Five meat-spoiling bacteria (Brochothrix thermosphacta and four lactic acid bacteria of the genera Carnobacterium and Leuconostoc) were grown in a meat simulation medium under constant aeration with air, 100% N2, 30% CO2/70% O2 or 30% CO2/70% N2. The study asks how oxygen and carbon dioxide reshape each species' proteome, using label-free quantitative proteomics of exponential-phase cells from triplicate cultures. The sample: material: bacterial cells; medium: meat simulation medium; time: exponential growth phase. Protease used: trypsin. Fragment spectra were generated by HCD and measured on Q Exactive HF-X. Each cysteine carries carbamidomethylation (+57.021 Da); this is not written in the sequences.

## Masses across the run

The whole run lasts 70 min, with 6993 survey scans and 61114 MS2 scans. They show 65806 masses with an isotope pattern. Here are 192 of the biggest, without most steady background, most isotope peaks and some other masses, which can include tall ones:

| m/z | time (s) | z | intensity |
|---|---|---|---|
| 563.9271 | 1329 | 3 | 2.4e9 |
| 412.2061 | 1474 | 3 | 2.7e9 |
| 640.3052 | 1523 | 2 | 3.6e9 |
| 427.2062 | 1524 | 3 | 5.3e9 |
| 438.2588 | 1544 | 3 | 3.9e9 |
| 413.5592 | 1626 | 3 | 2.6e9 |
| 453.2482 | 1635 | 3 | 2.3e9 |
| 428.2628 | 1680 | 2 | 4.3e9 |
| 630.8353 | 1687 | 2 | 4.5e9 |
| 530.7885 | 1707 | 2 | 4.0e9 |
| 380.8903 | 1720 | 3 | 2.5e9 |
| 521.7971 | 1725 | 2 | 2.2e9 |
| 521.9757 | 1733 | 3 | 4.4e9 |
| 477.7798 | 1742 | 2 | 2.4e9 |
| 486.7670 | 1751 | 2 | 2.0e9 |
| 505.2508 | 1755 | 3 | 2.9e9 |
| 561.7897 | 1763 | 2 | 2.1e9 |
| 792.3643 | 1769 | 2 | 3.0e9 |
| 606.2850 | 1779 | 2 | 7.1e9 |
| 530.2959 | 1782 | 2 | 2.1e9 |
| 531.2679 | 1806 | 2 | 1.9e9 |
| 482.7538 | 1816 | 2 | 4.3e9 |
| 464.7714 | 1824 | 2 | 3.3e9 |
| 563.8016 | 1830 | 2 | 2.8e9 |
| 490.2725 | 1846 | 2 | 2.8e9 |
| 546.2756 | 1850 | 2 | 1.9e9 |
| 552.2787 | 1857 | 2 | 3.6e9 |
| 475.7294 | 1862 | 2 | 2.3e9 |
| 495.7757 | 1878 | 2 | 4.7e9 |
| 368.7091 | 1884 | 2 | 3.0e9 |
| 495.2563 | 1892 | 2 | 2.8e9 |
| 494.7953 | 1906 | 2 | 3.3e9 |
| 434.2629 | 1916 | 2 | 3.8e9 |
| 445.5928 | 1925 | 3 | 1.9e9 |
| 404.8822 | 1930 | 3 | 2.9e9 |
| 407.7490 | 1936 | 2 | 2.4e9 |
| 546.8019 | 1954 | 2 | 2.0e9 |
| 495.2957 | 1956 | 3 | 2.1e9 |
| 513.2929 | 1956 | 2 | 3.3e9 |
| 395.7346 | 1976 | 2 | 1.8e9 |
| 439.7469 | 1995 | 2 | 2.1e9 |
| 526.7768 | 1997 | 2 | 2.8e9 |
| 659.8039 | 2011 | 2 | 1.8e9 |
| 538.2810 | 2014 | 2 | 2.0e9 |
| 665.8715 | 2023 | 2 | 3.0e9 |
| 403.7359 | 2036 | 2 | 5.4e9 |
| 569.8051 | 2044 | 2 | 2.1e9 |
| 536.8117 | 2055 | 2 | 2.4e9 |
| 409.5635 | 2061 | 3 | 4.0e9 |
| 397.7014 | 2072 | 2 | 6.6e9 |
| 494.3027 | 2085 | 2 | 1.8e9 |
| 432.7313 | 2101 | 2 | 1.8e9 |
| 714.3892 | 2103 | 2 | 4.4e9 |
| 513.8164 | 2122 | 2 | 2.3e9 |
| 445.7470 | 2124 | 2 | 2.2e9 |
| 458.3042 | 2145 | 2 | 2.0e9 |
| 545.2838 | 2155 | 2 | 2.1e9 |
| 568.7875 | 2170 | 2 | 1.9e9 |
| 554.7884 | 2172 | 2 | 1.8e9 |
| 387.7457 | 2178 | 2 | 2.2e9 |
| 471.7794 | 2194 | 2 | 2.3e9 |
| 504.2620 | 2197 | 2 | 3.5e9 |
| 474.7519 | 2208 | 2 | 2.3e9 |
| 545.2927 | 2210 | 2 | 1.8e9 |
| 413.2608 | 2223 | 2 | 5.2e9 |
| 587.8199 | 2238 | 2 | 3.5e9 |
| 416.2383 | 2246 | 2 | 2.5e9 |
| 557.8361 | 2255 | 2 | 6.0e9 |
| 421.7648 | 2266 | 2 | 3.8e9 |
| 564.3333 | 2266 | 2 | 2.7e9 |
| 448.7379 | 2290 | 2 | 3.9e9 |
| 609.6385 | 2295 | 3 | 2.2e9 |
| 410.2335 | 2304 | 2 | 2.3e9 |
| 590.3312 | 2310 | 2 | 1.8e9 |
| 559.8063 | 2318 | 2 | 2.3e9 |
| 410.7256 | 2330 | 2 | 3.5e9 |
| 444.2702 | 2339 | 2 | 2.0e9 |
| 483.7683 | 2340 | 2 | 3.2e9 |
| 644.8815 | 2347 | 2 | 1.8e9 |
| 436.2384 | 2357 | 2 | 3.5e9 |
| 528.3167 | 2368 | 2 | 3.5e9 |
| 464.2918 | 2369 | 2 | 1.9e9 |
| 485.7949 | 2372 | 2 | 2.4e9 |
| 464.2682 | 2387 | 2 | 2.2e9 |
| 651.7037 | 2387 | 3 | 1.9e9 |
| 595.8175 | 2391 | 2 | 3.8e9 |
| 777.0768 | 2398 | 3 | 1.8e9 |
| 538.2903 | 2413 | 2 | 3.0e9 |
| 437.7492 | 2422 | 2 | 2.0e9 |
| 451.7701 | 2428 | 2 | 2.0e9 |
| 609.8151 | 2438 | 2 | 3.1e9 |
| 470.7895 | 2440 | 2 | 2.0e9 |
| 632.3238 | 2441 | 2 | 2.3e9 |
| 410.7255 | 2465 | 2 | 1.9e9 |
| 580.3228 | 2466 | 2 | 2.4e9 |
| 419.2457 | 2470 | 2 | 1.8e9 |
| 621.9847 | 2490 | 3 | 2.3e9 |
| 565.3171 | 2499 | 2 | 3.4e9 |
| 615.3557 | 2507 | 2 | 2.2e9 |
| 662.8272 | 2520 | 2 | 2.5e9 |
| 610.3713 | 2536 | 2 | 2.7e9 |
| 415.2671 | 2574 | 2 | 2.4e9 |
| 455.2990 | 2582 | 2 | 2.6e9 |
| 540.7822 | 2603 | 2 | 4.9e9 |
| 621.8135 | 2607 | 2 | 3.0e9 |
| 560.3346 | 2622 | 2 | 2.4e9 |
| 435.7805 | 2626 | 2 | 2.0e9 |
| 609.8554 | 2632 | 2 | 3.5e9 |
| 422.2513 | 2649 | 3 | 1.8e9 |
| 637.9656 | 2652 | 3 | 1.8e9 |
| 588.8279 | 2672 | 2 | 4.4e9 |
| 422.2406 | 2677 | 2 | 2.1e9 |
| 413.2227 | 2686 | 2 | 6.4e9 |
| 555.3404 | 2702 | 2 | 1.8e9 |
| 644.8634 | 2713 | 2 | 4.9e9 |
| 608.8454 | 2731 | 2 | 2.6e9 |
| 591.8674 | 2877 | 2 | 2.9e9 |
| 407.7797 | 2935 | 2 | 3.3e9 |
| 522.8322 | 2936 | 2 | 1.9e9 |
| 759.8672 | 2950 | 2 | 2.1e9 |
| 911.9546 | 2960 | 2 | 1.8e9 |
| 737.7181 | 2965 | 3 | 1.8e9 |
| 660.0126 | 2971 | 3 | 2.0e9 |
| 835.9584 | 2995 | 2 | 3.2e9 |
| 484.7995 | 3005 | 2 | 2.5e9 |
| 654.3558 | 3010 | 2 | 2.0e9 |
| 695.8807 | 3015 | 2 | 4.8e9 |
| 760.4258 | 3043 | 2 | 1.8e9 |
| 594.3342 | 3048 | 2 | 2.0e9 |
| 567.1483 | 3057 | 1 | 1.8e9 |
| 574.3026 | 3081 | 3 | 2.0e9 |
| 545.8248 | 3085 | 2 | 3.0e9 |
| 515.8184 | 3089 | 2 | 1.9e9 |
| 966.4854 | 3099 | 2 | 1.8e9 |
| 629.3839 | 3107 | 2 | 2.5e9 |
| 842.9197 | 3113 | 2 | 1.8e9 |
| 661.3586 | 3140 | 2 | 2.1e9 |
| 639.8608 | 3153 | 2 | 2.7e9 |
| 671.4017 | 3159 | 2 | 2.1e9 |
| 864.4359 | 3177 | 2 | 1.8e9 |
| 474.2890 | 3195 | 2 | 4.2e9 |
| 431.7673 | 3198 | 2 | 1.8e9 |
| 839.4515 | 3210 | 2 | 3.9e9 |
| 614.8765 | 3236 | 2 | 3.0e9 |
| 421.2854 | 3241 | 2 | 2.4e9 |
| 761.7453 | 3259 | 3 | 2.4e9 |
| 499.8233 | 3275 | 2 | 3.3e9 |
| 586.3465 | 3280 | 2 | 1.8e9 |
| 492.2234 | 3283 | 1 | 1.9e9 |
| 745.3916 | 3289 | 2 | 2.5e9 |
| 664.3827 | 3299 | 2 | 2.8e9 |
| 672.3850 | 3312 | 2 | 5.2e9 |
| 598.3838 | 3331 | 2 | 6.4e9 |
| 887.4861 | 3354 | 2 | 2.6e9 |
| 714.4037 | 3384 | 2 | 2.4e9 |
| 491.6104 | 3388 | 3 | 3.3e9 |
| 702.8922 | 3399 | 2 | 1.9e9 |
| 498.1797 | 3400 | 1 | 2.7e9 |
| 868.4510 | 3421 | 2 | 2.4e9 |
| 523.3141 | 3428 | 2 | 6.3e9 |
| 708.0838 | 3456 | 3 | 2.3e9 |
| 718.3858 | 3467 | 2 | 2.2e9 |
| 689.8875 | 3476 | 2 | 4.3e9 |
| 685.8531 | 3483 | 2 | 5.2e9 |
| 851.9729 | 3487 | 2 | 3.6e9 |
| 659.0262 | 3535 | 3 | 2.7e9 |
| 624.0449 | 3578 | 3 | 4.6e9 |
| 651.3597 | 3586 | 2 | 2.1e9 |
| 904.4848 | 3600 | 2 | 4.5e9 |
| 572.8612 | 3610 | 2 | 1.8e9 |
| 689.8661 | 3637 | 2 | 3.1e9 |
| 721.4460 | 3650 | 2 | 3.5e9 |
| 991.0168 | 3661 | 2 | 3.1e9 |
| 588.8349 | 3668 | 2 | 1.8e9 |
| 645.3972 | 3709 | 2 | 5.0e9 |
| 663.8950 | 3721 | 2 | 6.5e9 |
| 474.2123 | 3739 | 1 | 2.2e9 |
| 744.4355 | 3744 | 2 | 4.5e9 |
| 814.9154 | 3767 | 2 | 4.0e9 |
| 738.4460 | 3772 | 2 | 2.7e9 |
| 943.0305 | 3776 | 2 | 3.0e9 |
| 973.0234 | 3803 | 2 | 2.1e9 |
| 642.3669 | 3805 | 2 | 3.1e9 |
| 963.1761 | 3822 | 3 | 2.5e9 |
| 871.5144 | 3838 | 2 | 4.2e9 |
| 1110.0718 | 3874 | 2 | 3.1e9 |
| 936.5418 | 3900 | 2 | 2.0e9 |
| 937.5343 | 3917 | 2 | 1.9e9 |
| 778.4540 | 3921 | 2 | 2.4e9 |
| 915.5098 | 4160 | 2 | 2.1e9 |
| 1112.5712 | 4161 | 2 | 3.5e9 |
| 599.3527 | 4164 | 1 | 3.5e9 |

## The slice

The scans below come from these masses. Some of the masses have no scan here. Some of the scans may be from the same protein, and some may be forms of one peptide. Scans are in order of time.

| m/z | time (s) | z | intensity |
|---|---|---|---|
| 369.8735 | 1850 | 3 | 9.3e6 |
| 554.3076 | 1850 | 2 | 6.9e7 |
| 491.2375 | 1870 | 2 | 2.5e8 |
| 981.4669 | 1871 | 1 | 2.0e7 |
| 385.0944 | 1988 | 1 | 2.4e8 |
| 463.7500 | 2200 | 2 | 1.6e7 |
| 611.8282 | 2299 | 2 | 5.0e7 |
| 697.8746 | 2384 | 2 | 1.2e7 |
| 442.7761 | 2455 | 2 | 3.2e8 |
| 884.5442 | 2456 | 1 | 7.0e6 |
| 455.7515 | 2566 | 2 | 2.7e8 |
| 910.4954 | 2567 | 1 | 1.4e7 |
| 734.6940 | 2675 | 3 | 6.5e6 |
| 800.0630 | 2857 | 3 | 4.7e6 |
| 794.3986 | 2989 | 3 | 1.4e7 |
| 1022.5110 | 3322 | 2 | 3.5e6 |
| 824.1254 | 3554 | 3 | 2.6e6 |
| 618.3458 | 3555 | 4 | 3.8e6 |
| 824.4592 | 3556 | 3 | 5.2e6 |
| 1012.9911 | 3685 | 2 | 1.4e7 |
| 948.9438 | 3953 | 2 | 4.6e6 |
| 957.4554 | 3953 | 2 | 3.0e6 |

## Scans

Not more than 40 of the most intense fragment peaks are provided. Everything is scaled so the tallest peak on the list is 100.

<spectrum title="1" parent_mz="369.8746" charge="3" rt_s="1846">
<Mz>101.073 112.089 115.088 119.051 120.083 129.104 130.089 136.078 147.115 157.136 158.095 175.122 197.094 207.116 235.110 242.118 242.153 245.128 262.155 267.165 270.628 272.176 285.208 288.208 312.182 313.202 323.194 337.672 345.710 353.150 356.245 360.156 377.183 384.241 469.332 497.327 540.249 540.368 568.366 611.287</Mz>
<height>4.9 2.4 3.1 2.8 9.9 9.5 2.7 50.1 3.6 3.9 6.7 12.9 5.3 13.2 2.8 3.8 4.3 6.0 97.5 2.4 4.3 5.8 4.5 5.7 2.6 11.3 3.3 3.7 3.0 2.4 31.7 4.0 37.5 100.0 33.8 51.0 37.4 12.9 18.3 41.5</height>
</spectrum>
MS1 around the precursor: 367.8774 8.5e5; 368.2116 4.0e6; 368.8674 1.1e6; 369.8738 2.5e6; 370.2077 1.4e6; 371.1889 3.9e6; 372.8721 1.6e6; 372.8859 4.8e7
Interpretation: RGVAIAYDSR
How sure: very high, 99%
Fragment matches: Imm-R-17 = 112.089, Imm-Y = 136.078, y1-17 = 158.095, y1 = 175.122, internal-AY-28 = 207.116, internal-AY = 235.110, y2-17 = 245.128, y2 = 262.155, y4^2 = 270.628, a3 = 285.208, b3 = 313.202, a4 = 356.245, y3-17 = 360.156, y3 = 377.183, b4 = 384.241, a5 = 469.332, b5 = 497.327, y4 = 540.249, a6 = 540.368, b6 = 568.366, y5 = 611.287

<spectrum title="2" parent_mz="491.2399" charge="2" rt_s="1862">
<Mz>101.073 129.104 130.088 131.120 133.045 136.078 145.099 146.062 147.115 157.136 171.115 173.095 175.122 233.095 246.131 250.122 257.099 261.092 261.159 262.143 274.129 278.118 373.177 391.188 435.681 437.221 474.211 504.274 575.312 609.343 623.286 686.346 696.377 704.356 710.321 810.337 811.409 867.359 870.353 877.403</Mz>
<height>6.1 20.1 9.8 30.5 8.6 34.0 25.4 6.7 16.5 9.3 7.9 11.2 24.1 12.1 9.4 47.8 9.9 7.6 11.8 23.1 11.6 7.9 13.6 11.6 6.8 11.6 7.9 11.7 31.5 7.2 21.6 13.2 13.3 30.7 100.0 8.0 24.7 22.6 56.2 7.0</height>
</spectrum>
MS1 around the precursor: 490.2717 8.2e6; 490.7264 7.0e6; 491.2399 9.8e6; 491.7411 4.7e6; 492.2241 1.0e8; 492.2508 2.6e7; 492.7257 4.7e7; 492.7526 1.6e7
Interpretation: NYEALEDK
How sure: high, 90%
Fragment matches: y1-18 = 129.104, y1-17 = 130.088, Imm-Y = 136.078, y1 = 147.115, a2 = 250.122, b2-17 = 261.092, y2 = 262.143, b2 = 278.118, y3-18 = 373.177, y3 = 391.188, y4 = 504.274, y5 = 575.312, y6-18 = 686.346, y6 = 704.356

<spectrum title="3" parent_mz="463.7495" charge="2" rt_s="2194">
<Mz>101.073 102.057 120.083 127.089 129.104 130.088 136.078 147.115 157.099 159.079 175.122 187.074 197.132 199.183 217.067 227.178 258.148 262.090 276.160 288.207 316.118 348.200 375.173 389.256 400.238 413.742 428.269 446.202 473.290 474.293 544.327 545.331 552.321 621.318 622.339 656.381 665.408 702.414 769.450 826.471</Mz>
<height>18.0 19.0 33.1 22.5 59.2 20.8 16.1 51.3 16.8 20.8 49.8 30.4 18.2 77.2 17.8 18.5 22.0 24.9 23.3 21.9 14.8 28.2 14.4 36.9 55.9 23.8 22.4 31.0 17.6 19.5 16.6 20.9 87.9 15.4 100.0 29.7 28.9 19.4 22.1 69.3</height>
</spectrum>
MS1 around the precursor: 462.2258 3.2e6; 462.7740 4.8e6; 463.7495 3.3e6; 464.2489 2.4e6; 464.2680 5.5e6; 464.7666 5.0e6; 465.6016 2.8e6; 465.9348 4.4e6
Interpretation: M[+15.9949]NIYTIR
How sure: very high, 99%
Fragment matches: Imm-Y = 136.078, y1 = 175.122, b2 = 262.090, y2 = 288.207, b3 = 375.173, y3 = 389.256, y4 = 552.321, y5 = 665.408

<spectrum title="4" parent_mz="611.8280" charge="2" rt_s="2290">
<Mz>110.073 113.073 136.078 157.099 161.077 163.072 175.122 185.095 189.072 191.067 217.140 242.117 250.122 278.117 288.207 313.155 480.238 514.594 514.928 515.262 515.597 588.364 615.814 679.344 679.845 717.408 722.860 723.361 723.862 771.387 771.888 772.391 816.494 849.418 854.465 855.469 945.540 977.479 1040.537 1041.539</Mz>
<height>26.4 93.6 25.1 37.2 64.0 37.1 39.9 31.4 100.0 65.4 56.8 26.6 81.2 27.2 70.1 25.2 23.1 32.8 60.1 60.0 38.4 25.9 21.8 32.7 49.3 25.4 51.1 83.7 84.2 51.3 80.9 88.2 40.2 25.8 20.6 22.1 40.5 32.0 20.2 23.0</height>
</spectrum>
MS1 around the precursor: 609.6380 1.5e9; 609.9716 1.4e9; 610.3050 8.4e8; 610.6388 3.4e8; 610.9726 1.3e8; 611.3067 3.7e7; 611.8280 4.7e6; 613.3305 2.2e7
Against scan 2, this peptide measures about 241.18 Da heavier. The peaks in common include scan 2's b2. Moved by the same mass: scan 2's y5 to 816.494 (y7 here), y6 to 945.540 (y8 here).
Interpretation: NYEALEDKLK
How sure: low, 60%
Fragment matches: Imm-Y = 136.078, a2 = 250.122, b2 = 278.117, y7 = 816.494, y8 = 945.540

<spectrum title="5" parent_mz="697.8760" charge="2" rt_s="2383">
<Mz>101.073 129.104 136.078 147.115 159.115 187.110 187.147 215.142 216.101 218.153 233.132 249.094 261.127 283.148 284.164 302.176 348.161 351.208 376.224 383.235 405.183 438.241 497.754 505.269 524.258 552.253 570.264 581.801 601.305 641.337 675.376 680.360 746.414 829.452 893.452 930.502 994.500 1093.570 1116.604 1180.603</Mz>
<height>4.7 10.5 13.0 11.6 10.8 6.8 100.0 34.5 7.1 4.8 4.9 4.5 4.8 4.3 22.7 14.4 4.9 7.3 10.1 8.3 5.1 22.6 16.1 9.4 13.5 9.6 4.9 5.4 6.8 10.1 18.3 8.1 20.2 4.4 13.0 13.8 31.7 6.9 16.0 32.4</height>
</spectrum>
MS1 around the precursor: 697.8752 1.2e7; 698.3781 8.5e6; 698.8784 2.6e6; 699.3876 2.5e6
Interpretation: TISVTM[+15.9949]AGIEGTAK
How sure: very high, 99%
Fragment matches: y1-18 = 129.104, y1 = 147.115, internal-SV-28 = 159.115, internal-SV = 187.110, a2 = 187.147, b2 = 215.142, y2 = 218.153, internal-TM[+15.9949] = 249.094, b3-18 = 284.164, b3 = 302.176, internal-VTM[+15.9949] = 348.161, y4 = 376.224, b4-18 = 383.235, y10^2 = 497.754, y5 = 505.269, y12-18^2 = 581.801, y7 = 675.376, y8 = 746.414, y9-64 = 829.452, y9 = 893.452, y10-64 = 930.502, y10 = 994.500, y11 = 1093.570, y12-64 = 1116.604, y12 = 1180.603

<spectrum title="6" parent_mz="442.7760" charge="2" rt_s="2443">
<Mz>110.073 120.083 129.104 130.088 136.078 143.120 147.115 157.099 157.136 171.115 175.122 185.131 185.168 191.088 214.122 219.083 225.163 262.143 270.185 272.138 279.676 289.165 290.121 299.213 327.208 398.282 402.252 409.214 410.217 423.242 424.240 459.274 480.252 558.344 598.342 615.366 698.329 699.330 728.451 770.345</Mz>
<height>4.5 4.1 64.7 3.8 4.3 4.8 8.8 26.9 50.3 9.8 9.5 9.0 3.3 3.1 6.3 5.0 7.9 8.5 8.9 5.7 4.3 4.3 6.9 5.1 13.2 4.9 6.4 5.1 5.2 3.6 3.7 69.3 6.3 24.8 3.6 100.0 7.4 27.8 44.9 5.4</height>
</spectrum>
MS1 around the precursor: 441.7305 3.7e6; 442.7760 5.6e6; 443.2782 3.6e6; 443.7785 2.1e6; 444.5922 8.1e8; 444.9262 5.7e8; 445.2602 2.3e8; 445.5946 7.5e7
Interpretation: GVLGVGINR
How sure: very high, 99%
Fragment matches: a2 = 129.104, internal-LG-28 = 143.120, b2 = 157.099, internal-LG = 171.115, y1 = 175.122, internal-GVG = 214.122, b3 = 270.185, y2-17 = 272.138, y5^2 = 279.676, y2 = 289.165, a4 = 299.213, b4 = 327.208, y3 = 402.252, y4 = 459.274, y5 = 558.344, y6-17 = 598.342, y6 = 615.366, y7 = 728.451

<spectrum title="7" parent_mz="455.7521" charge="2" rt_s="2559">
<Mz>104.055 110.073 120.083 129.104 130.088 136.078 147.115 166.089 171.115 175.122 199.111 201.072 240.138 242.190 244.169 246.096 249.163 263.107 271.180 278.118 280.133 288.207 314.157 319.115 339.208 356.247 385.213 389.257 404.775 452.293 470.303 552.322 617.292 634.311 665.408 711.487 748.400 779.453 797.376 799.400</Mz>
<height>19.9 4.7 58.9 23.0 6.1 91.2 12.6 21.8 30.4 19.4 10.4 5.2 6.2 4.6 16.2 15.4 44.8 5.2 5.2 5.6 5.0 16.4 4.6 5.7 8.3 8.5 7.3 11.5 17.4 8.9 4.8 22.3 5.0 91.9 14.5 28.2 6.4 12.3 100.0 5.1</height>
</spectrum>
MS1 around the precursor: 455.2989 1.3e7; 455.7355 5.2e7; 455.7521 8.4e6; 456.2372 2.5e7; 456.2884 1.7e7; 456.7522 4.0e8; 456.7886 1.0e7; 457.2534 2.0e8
Compared with scan 3, this peptide measures about 15.99 Da lighter. Shared peaks include scan 3's y1, y2, y3, y4 and y5. Shifted by that mass: that scan's b2 to 246.096.
Interpretation: MNIYTIR
How sure: very high, 99%
Fragment matches: Imm-M = 104.055, Imm-Y = 136.078, y1 = 175.122, b2 = 246.096, y2-17 = 271.180, y2 = 288.207, y3 = 389.257, y4 = 552.322, y5 = 665.408, y6 = 779.453

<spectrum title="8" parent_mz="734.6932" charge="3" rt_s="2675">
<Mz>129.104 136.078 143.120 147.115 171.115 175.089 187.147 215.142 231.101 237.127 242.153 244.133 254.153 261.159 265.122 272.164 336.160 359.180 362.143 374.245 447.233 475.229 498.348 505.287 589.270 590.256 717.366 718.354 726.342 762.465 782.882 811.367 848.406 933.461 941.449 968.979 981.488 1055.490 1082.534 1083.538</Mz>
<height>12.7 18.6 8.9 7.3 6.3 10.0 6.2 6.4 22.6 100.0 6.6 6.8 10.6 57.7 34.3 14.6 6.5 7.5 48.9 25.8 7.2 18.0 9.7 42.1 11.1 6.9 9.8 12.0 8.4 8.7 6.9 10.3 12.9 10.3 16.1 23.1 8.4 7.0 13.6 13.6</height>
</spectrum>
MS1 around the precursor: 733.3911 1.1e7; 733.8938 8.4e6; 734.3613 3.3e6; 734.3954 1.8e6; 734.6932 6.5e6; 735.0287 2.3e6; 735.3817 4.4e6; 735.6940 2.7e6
Interpretation: TYAGIMITASHNPAEYNGYK as its M+1 isotope
How sure: high, 90%
Fragment matches: y1-18 = 129.104, Imm-Y = 136.078, y1 = 147.115, a2 = 237.127, internal-AGI = 242.153, b2 = 265.122, b3 = 336.160, y13^2 = 726.342, y14^2 = 782.882, y15^2 = 848.406, y17^2 = 933.461, y8 = 941.449, y18^2 = 968.979, y9 = 1055.490

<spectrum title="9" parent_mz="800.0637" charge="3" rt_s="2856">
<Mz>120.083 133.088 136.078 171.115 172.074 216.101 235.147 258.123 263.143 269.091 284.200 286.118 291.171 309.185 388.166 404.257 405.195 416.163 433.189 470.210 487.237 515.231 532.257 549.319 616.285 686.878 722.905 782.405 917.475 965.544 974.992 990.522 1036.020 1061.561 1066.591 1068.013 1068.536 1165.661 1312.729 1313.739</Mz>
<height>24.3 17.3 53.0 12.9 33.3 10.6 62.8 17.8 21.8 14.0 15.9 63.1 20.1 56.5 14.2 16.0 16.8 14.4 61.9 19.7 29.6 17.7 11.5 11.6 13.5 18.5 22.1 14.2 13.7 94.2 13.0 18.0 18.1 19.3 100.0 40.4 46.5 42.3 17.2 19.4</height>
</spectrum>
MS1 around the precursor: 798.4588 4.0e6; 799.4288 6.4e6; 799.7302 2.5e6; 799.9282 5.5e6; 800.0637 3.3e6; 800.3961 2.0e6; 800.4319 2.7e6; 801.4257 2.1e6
Interpretation: VYGEDGGQM[+15.9949]PPKEADALTTFVR as its M+1 isotope
How sure: low, 60%
Fragment matches: Imm-F = 120.083, Imm-Y = 136.078, a2 = 235.147, b2 = 263.143, y13^2 = 722.905, y17^2 = 917.475, y18^2 = 974.992

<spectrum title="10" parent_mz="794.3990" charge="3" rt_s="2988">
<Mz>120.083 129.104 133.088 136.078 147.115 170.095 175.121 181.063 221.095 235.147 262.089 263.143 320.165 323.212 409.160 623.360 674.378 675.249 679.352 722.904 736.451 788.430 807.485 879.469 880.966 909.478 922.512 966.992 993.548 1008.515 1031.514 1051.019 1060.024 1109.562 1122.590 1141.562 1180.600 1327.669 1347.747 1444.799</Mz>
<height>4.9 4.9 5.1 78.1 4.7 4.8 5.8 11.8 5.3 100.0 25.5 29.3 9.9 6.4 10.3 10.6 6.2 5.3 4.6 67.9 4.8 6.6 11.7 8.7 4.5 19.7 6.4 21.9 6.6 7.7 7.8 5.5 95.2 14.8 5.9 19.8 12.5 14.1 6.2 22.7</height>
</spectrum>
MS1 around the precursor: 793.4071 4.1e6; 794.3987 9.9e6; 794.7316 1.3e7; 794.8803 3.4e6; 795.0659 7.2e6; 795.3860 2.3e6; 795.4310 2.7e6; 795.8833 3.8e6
Interpretation: VYGEDGGQMPPKEADALTTFVR
How sure: very high, 99%
Fragment matches: Imm-F = 120.083, Imm-Y = 136.078, y1 = 175.121, internal-YG = 221.095, a2 = 235.147, b2 = 263.143, b3 = 320.165, internal-PPK = 323.212, y5 = 623.360, y12^2 = 674.378, y13^2 = 722.904, y6 = 736.451, y14^2 = 788.430, y7 = 807.485, y16^2 = 880.966, y17^2 = 909.478, y8 = 922.512, y18^2 = 966.992, y9 = 993.548, y19^2 = 1031.514, y20-18^2 = 1051.019, y20^2 = 1060.024, y10 = 1122.590, y21^2 = 1141.562, y12 = 1347.747, y13 = 1444.799

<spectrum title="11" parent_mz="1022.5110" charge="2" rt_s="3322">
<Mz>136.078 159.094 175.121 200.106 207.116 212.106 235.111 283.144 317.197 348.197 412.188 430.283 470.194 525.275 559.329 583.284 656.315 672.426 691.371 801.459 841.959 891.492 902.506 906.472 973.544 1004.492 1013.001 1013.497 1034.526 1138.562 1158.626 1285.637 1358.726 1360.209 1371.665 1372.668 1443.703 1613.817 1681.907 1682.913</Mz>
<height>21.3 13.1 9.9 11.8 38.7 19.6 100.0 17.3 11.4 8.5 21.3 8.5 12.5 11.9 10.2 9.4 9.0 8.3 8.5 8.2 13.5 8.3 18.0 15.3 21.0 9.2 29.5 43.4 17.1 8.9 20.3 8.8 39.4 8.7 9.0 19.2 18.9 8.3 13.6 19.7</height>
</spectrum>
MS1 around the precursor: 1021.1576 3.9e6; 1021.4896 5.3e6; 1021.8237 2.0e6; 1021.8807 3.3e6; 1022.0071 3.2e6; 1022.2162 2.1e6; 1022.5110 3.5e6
Interpretation: QATEGLASFMDSLGEETKK as its M+2 isotope
How sure: low, 60%
Fragment matches: b2 = 200.106, b3-18 = 283.144, b4-18 = 412.188, b5-17 = 470.194, b6-17 = 583.284, y6 = 691.371, y8 = 891.492, y12 = 1371.665, y12 M+1 = 1372.668

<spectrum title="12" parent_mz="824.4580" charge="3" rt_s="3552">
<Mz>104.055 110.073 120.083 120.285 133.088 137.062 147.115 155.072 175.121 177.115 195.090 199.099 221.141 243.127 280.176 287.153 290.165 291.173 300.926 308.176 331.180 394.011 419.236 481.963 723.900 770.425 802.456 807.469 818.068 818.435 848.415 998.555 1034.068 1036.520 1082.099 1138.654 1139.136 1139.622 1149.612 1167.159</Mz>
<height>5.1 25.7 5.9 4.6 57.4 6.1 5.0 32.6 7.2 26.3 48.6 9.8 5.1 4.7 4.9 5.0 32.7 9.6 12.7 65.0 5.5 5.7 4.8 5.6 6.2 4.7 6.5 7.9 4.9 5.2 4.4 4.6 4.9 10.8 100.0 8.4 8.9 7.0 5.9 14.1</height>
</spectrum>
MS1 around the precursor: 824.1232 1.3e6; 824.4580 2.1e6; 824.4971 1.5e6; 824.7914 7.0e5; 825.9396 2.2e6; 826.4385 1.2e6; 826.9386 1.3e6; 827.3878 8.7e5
Interpretation: HGIPAFVFESLRPTPELSFAVR as its M+1 isotope
How sure: low, 60%
Fragment matches: Imm-H = 110.073, Imm-F = 120.083, y1 = 175.121, b2 = 195.090, b3 = 308.176, internal-LSFA = 419.236, y19^2 = 1082.099, b21-18^2 = 1139.622, y21^2 = 1167.159

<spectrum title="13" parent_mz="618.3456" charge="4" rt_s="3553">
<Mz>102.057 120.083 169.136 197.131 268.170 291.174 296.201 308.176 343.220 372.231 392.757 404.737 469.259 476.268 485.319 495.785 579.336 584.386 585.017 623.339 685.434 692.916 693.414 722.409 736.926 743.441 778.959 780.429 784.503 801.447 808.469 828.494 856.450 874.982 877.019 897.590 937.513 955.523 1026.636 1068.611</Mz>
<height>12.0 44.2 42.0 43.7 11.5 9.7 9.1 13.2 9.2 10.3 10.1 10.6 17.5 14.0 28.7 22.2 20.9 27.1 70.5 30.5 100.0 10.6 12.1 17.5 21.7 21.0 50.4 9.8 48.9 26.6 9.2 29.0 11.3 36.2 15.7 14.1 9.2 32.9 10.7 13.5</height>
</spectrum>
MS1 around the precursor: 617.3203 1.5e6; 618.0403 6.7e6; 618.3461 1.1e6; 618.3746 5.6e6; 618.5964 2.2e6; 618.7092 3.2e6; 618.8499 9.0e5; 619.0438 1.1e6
Interpretation: HGIPAFVFESLRPTPELSFAVR
How sure: high, 90%
Fragment matches: Imm-E = 102.057, Imm-F = 120.083, internal-GIP = 268.170, b3 = 308.176, b5 = 476.268, y5 = 579.336, b6 = 623.339, y12^2 = 693.414, b7 = 722.409, y13^2 = 736.926, y14^2 = 801.447, y15^2 = 874.982, b17-18^2 = 937.513

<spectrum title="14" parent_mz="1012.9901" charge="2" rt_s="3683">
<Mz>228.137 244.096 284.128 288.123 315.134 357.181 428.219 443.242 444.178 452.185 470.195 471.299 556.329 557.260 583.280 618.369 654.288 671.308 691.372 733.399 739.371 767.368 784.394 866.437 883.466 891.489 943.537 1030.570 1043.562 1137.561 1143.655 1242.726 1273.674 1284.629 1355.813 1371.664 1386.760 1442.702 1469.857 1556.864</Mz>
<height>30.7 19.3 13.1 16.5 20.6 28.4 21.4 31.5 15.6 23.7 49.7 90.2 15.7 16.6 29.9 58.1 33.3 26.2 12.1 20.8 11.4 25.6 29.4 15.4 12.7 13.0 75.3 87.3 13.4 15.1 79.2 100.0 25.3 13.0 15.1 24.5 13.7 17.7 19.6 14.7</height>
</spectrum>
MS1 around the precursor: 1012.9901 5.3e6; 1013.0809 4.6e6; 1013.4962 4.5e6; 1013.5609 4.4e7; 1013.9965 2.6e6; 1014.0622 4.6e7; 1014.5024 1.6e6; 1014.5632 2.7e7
Interpretation: [-17.0265]-QATEGLASFMDSLGEETKK
How sure: high, 90%
Fragment matches: b3 = 284.128, b5-18 = 452.185, b5 = 470.195, b6 = 583.280, y6 = 691.372, y8 = 891.489, y10 = 1137.561, y11 = 1284.629, y12 = 1371.664, y13 = 1442.702
Likely also present: LNEAENIVLSPIDFPNLK (2+), giving b2 = 228.137, b3 = 357.181, b4 = 428.219, y4 = 471.299, b5 = 557.260, y5 = 618.369, b6 = 671.308, y6 = 733.399, b7 = 784.394, b8 = 883.466, y8 = 943.537, y9 = 1030.570, y10 = 1143.655, y11 = 1242.726, y12 = 1355.813, y13 = 1469.857

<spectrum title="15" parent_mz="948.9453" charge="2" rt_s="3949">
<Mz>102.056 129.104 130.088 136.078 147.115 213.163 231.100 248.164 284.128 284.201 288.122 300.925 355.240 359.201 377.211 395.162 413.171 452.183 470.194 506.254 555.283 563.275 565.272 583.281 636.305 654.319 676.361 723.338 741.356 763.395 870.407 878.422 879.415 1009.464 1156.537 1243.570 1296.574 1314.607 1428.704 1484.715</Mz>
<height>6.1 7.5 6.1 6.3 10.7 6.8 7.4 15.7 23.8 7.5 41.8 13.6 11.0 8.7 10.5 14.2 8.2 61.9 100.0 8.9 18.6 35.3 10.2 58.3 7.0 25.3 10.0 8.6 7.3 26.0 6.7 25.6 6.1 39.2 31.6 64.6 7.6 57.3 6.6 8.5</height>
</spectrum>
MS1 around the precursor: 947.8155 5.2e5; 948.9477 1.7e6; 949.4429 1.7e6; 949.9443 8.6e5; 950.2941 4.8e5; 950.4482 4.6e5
Relative to scan 14, the neutral mass is about 128.09 Da lighter. Recurring here: that scan's b3, b5 and b6. Moved by the same mass: that scan's y6 to 563.275 (y5 here), y8 to 763.395 (y7 here), y10 to 1009.464 (y9 here), y11 to 1156.537 (y10 here), y12 to 1243.570 (y11 here).
Interpretation: [-17.0265]-QATEGLASFMDSLGEETK
How sure: very high, 99%
Fragment matches: Imm-E = 102.056, y1-18 = 129.104, y1-17 = 130.088, y1 = 147.115, internal-TE = 231.100, y2 = 248.164, b3 = 284.128, internal-TEG = 288.122, y3-18 = 359.201, y3 = 377.211, b4-18 = 395.162, b4 = 413.171, b5-18 = 452.183, b5 = 470.194, y4 = 506.254, a6 = 555.283, y5 = 563.275, b6-18 = 565.272, b6 = 583.281, b7-18 = 636.305, b7 = 654.319, y6 = 676.361, b8-18 = 723.338, b8 = 741.356, y7 = 763.395, b9-18 = 870.407, y8 = 878.422, y9 = 1009.464, y10 = 1156.537, y11 = 1243.570, y12 = 1314.607, y14 = 1484.715

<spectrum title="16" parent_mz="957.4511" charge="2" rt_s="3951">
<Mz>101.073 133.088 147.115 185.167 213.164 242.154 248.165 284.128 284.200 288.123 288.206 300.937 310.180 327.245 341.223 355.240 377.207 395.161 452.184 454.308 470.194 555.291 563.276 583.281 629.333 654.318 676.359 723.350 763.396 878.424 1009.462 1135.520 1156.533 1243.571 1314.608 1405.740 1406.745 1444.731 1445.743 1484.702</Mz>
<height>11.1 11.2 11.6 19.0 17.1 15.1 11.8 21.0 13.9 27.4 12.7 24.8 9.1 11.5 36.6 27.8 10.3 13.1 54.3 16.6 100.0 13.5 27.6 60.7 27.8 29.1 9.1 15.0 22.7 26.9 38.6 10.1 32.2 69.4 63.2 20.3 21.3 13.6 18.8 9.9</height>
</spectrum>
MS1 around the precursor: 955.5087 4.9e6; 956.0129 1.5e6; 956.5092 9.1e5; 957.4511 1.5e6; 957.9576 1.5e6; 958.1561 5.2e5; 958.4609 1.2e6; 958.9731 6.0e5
Compared with scan 15, the neutral mass is about 17.01 Da heavier. Recurring here: scan 15's y6, y7, y8, y9, y10, y11, y12 and y14.
Interpretation: QATEGLASFMDSLGEETK
How sure: high, 90%
Fragment matches: a1 = 101.073, y1 = 147.115, internal-GLA = 242.154, y2 = 248.165, b3-17 = 284.128, internal-TEG = 288.123, y3 = 377.207, b5-17 = 470.194, y5 = 563.276, b6-17 = 583.281, b7-17 = 654.318, y6 = 676.359, y7 = 763.396, y8 = 878.424, y9 = 1009.462, y10 = 1156.533, y11 = 1243.571, y12 = 1314.608, y14 = 1484.702

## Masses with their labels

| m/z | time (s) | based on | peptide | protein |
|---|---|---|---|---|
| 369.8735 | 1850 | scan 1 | RGVAIAYDSR | Phosphoglucomutase (A0A7Z8D3Z5) |
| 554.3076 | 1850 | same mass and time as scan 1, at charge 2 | RGVAIAYDSR | Phosphoglucomutase (A0A7Z8D3Z5) |
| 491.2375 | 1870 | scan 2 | NYEALEDK | Phosphoglucomutase (A0A7Z8D3Z5) |
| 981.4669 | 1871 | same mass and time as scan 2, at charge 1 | NYEALEDK | Phosphoglucomutase (A0A7Z8D3Z5) |
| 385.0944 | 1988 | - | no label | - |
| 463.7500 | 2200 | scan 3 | M[+15.9949]NIYTIR | Phosphoglucomutase (A0A7Z8D3Z5) |
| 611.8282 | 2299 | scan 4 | NYEALEDKLK (uncertain) | Phosphoglucomutase (A0A7Z8D3Z5), if the peptide is right |
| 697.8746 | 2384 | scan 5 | TISVTM[+15.9949]AGIEGTAK | a variant or close relative of Phosphoglucomutase (A0A7Z8D3Z5) |
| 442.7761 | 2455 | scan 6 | GVLGVGINR | Phosphoglucomutase (A0A7Z8D3Z5) |
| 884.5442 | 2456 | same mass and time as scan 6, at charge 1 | GVLGVGINR | Phosphoglucomutase (A0A7Z8D3Z5) |
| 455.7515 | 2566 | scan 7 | MNIYTIR | Phosphoglucomutase (A0A7Z8D3Z5) |
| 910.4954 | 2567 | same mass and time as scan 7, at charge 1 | MNIYTIR | Phosphoglucomutase (A0A7Z8D3Z5) |
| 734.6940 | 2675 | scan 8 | TYAGIMITASHNPAEYNGYK as its M+1 isotope | Phosphoglucomutase (A0A7Z8D3Z5) |
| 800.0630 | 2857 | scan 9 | VYGEDGGQM[+15.9949]PPKEADALTTFVR as its M+1 isotope (uncertain) | Phosphoglucomutase (A0A7Z8D3Z5), if the peptide is right |
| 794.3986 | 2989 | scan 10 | VYGEDGGQMPPKEADALTTFVR | Phosphoglucomutase (A0A7Z8D3Z5) |
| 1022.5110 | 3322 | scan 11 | QATEGLASFMDSLGEETKK as its M+2 isotope (uncertain) | Phosphoglucomutase (A0A7Z8D3Z5), if the peptide is right |
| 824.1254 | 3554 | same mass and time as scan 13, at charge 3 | HGIPAFVFESLRPTPELSFAVR | Phosphoglucomutase (A0A7Z8D3Z5) |
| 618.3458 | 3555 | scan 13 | HGIPAFVFESLRPTPELSFAVR | Phosphoglucomutase (A0A7Z8D3Z5) |
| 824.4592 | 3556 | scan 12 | HGIPAFVFESLRPTPELSFAVR as its M+1 isotope (uncertain) | Phosphoglucomutase (A0A7Z8D3Z5), if the peptide is right |
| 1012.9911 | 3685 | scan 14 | [-17.0265]-QATEGLASFMDSLGEETKK | Phosphoglucomutase (A0A7Z8D3Z5) |
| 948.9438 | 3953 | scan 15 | [-17.0265]-QATEGLASFMDSLGEETK | Phosphoglucomutase (A0A7Z8D3Z5) |
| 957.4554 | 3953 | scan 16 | QATEGLASFMDSLGEETK | Phosphoglucomutase (A0A7Z8D3Z5) |

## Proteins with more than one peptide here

- Scans 1, 2, 3, 5, 6, 7, 8, 10, 13, 14, 15 and 16: 10 peptides of Phosphoglucomutase (CKN69_00480, A0A7Z8D3Z5) or of its close relatives. Scans 4, 9, 11 and 12 may belong here too.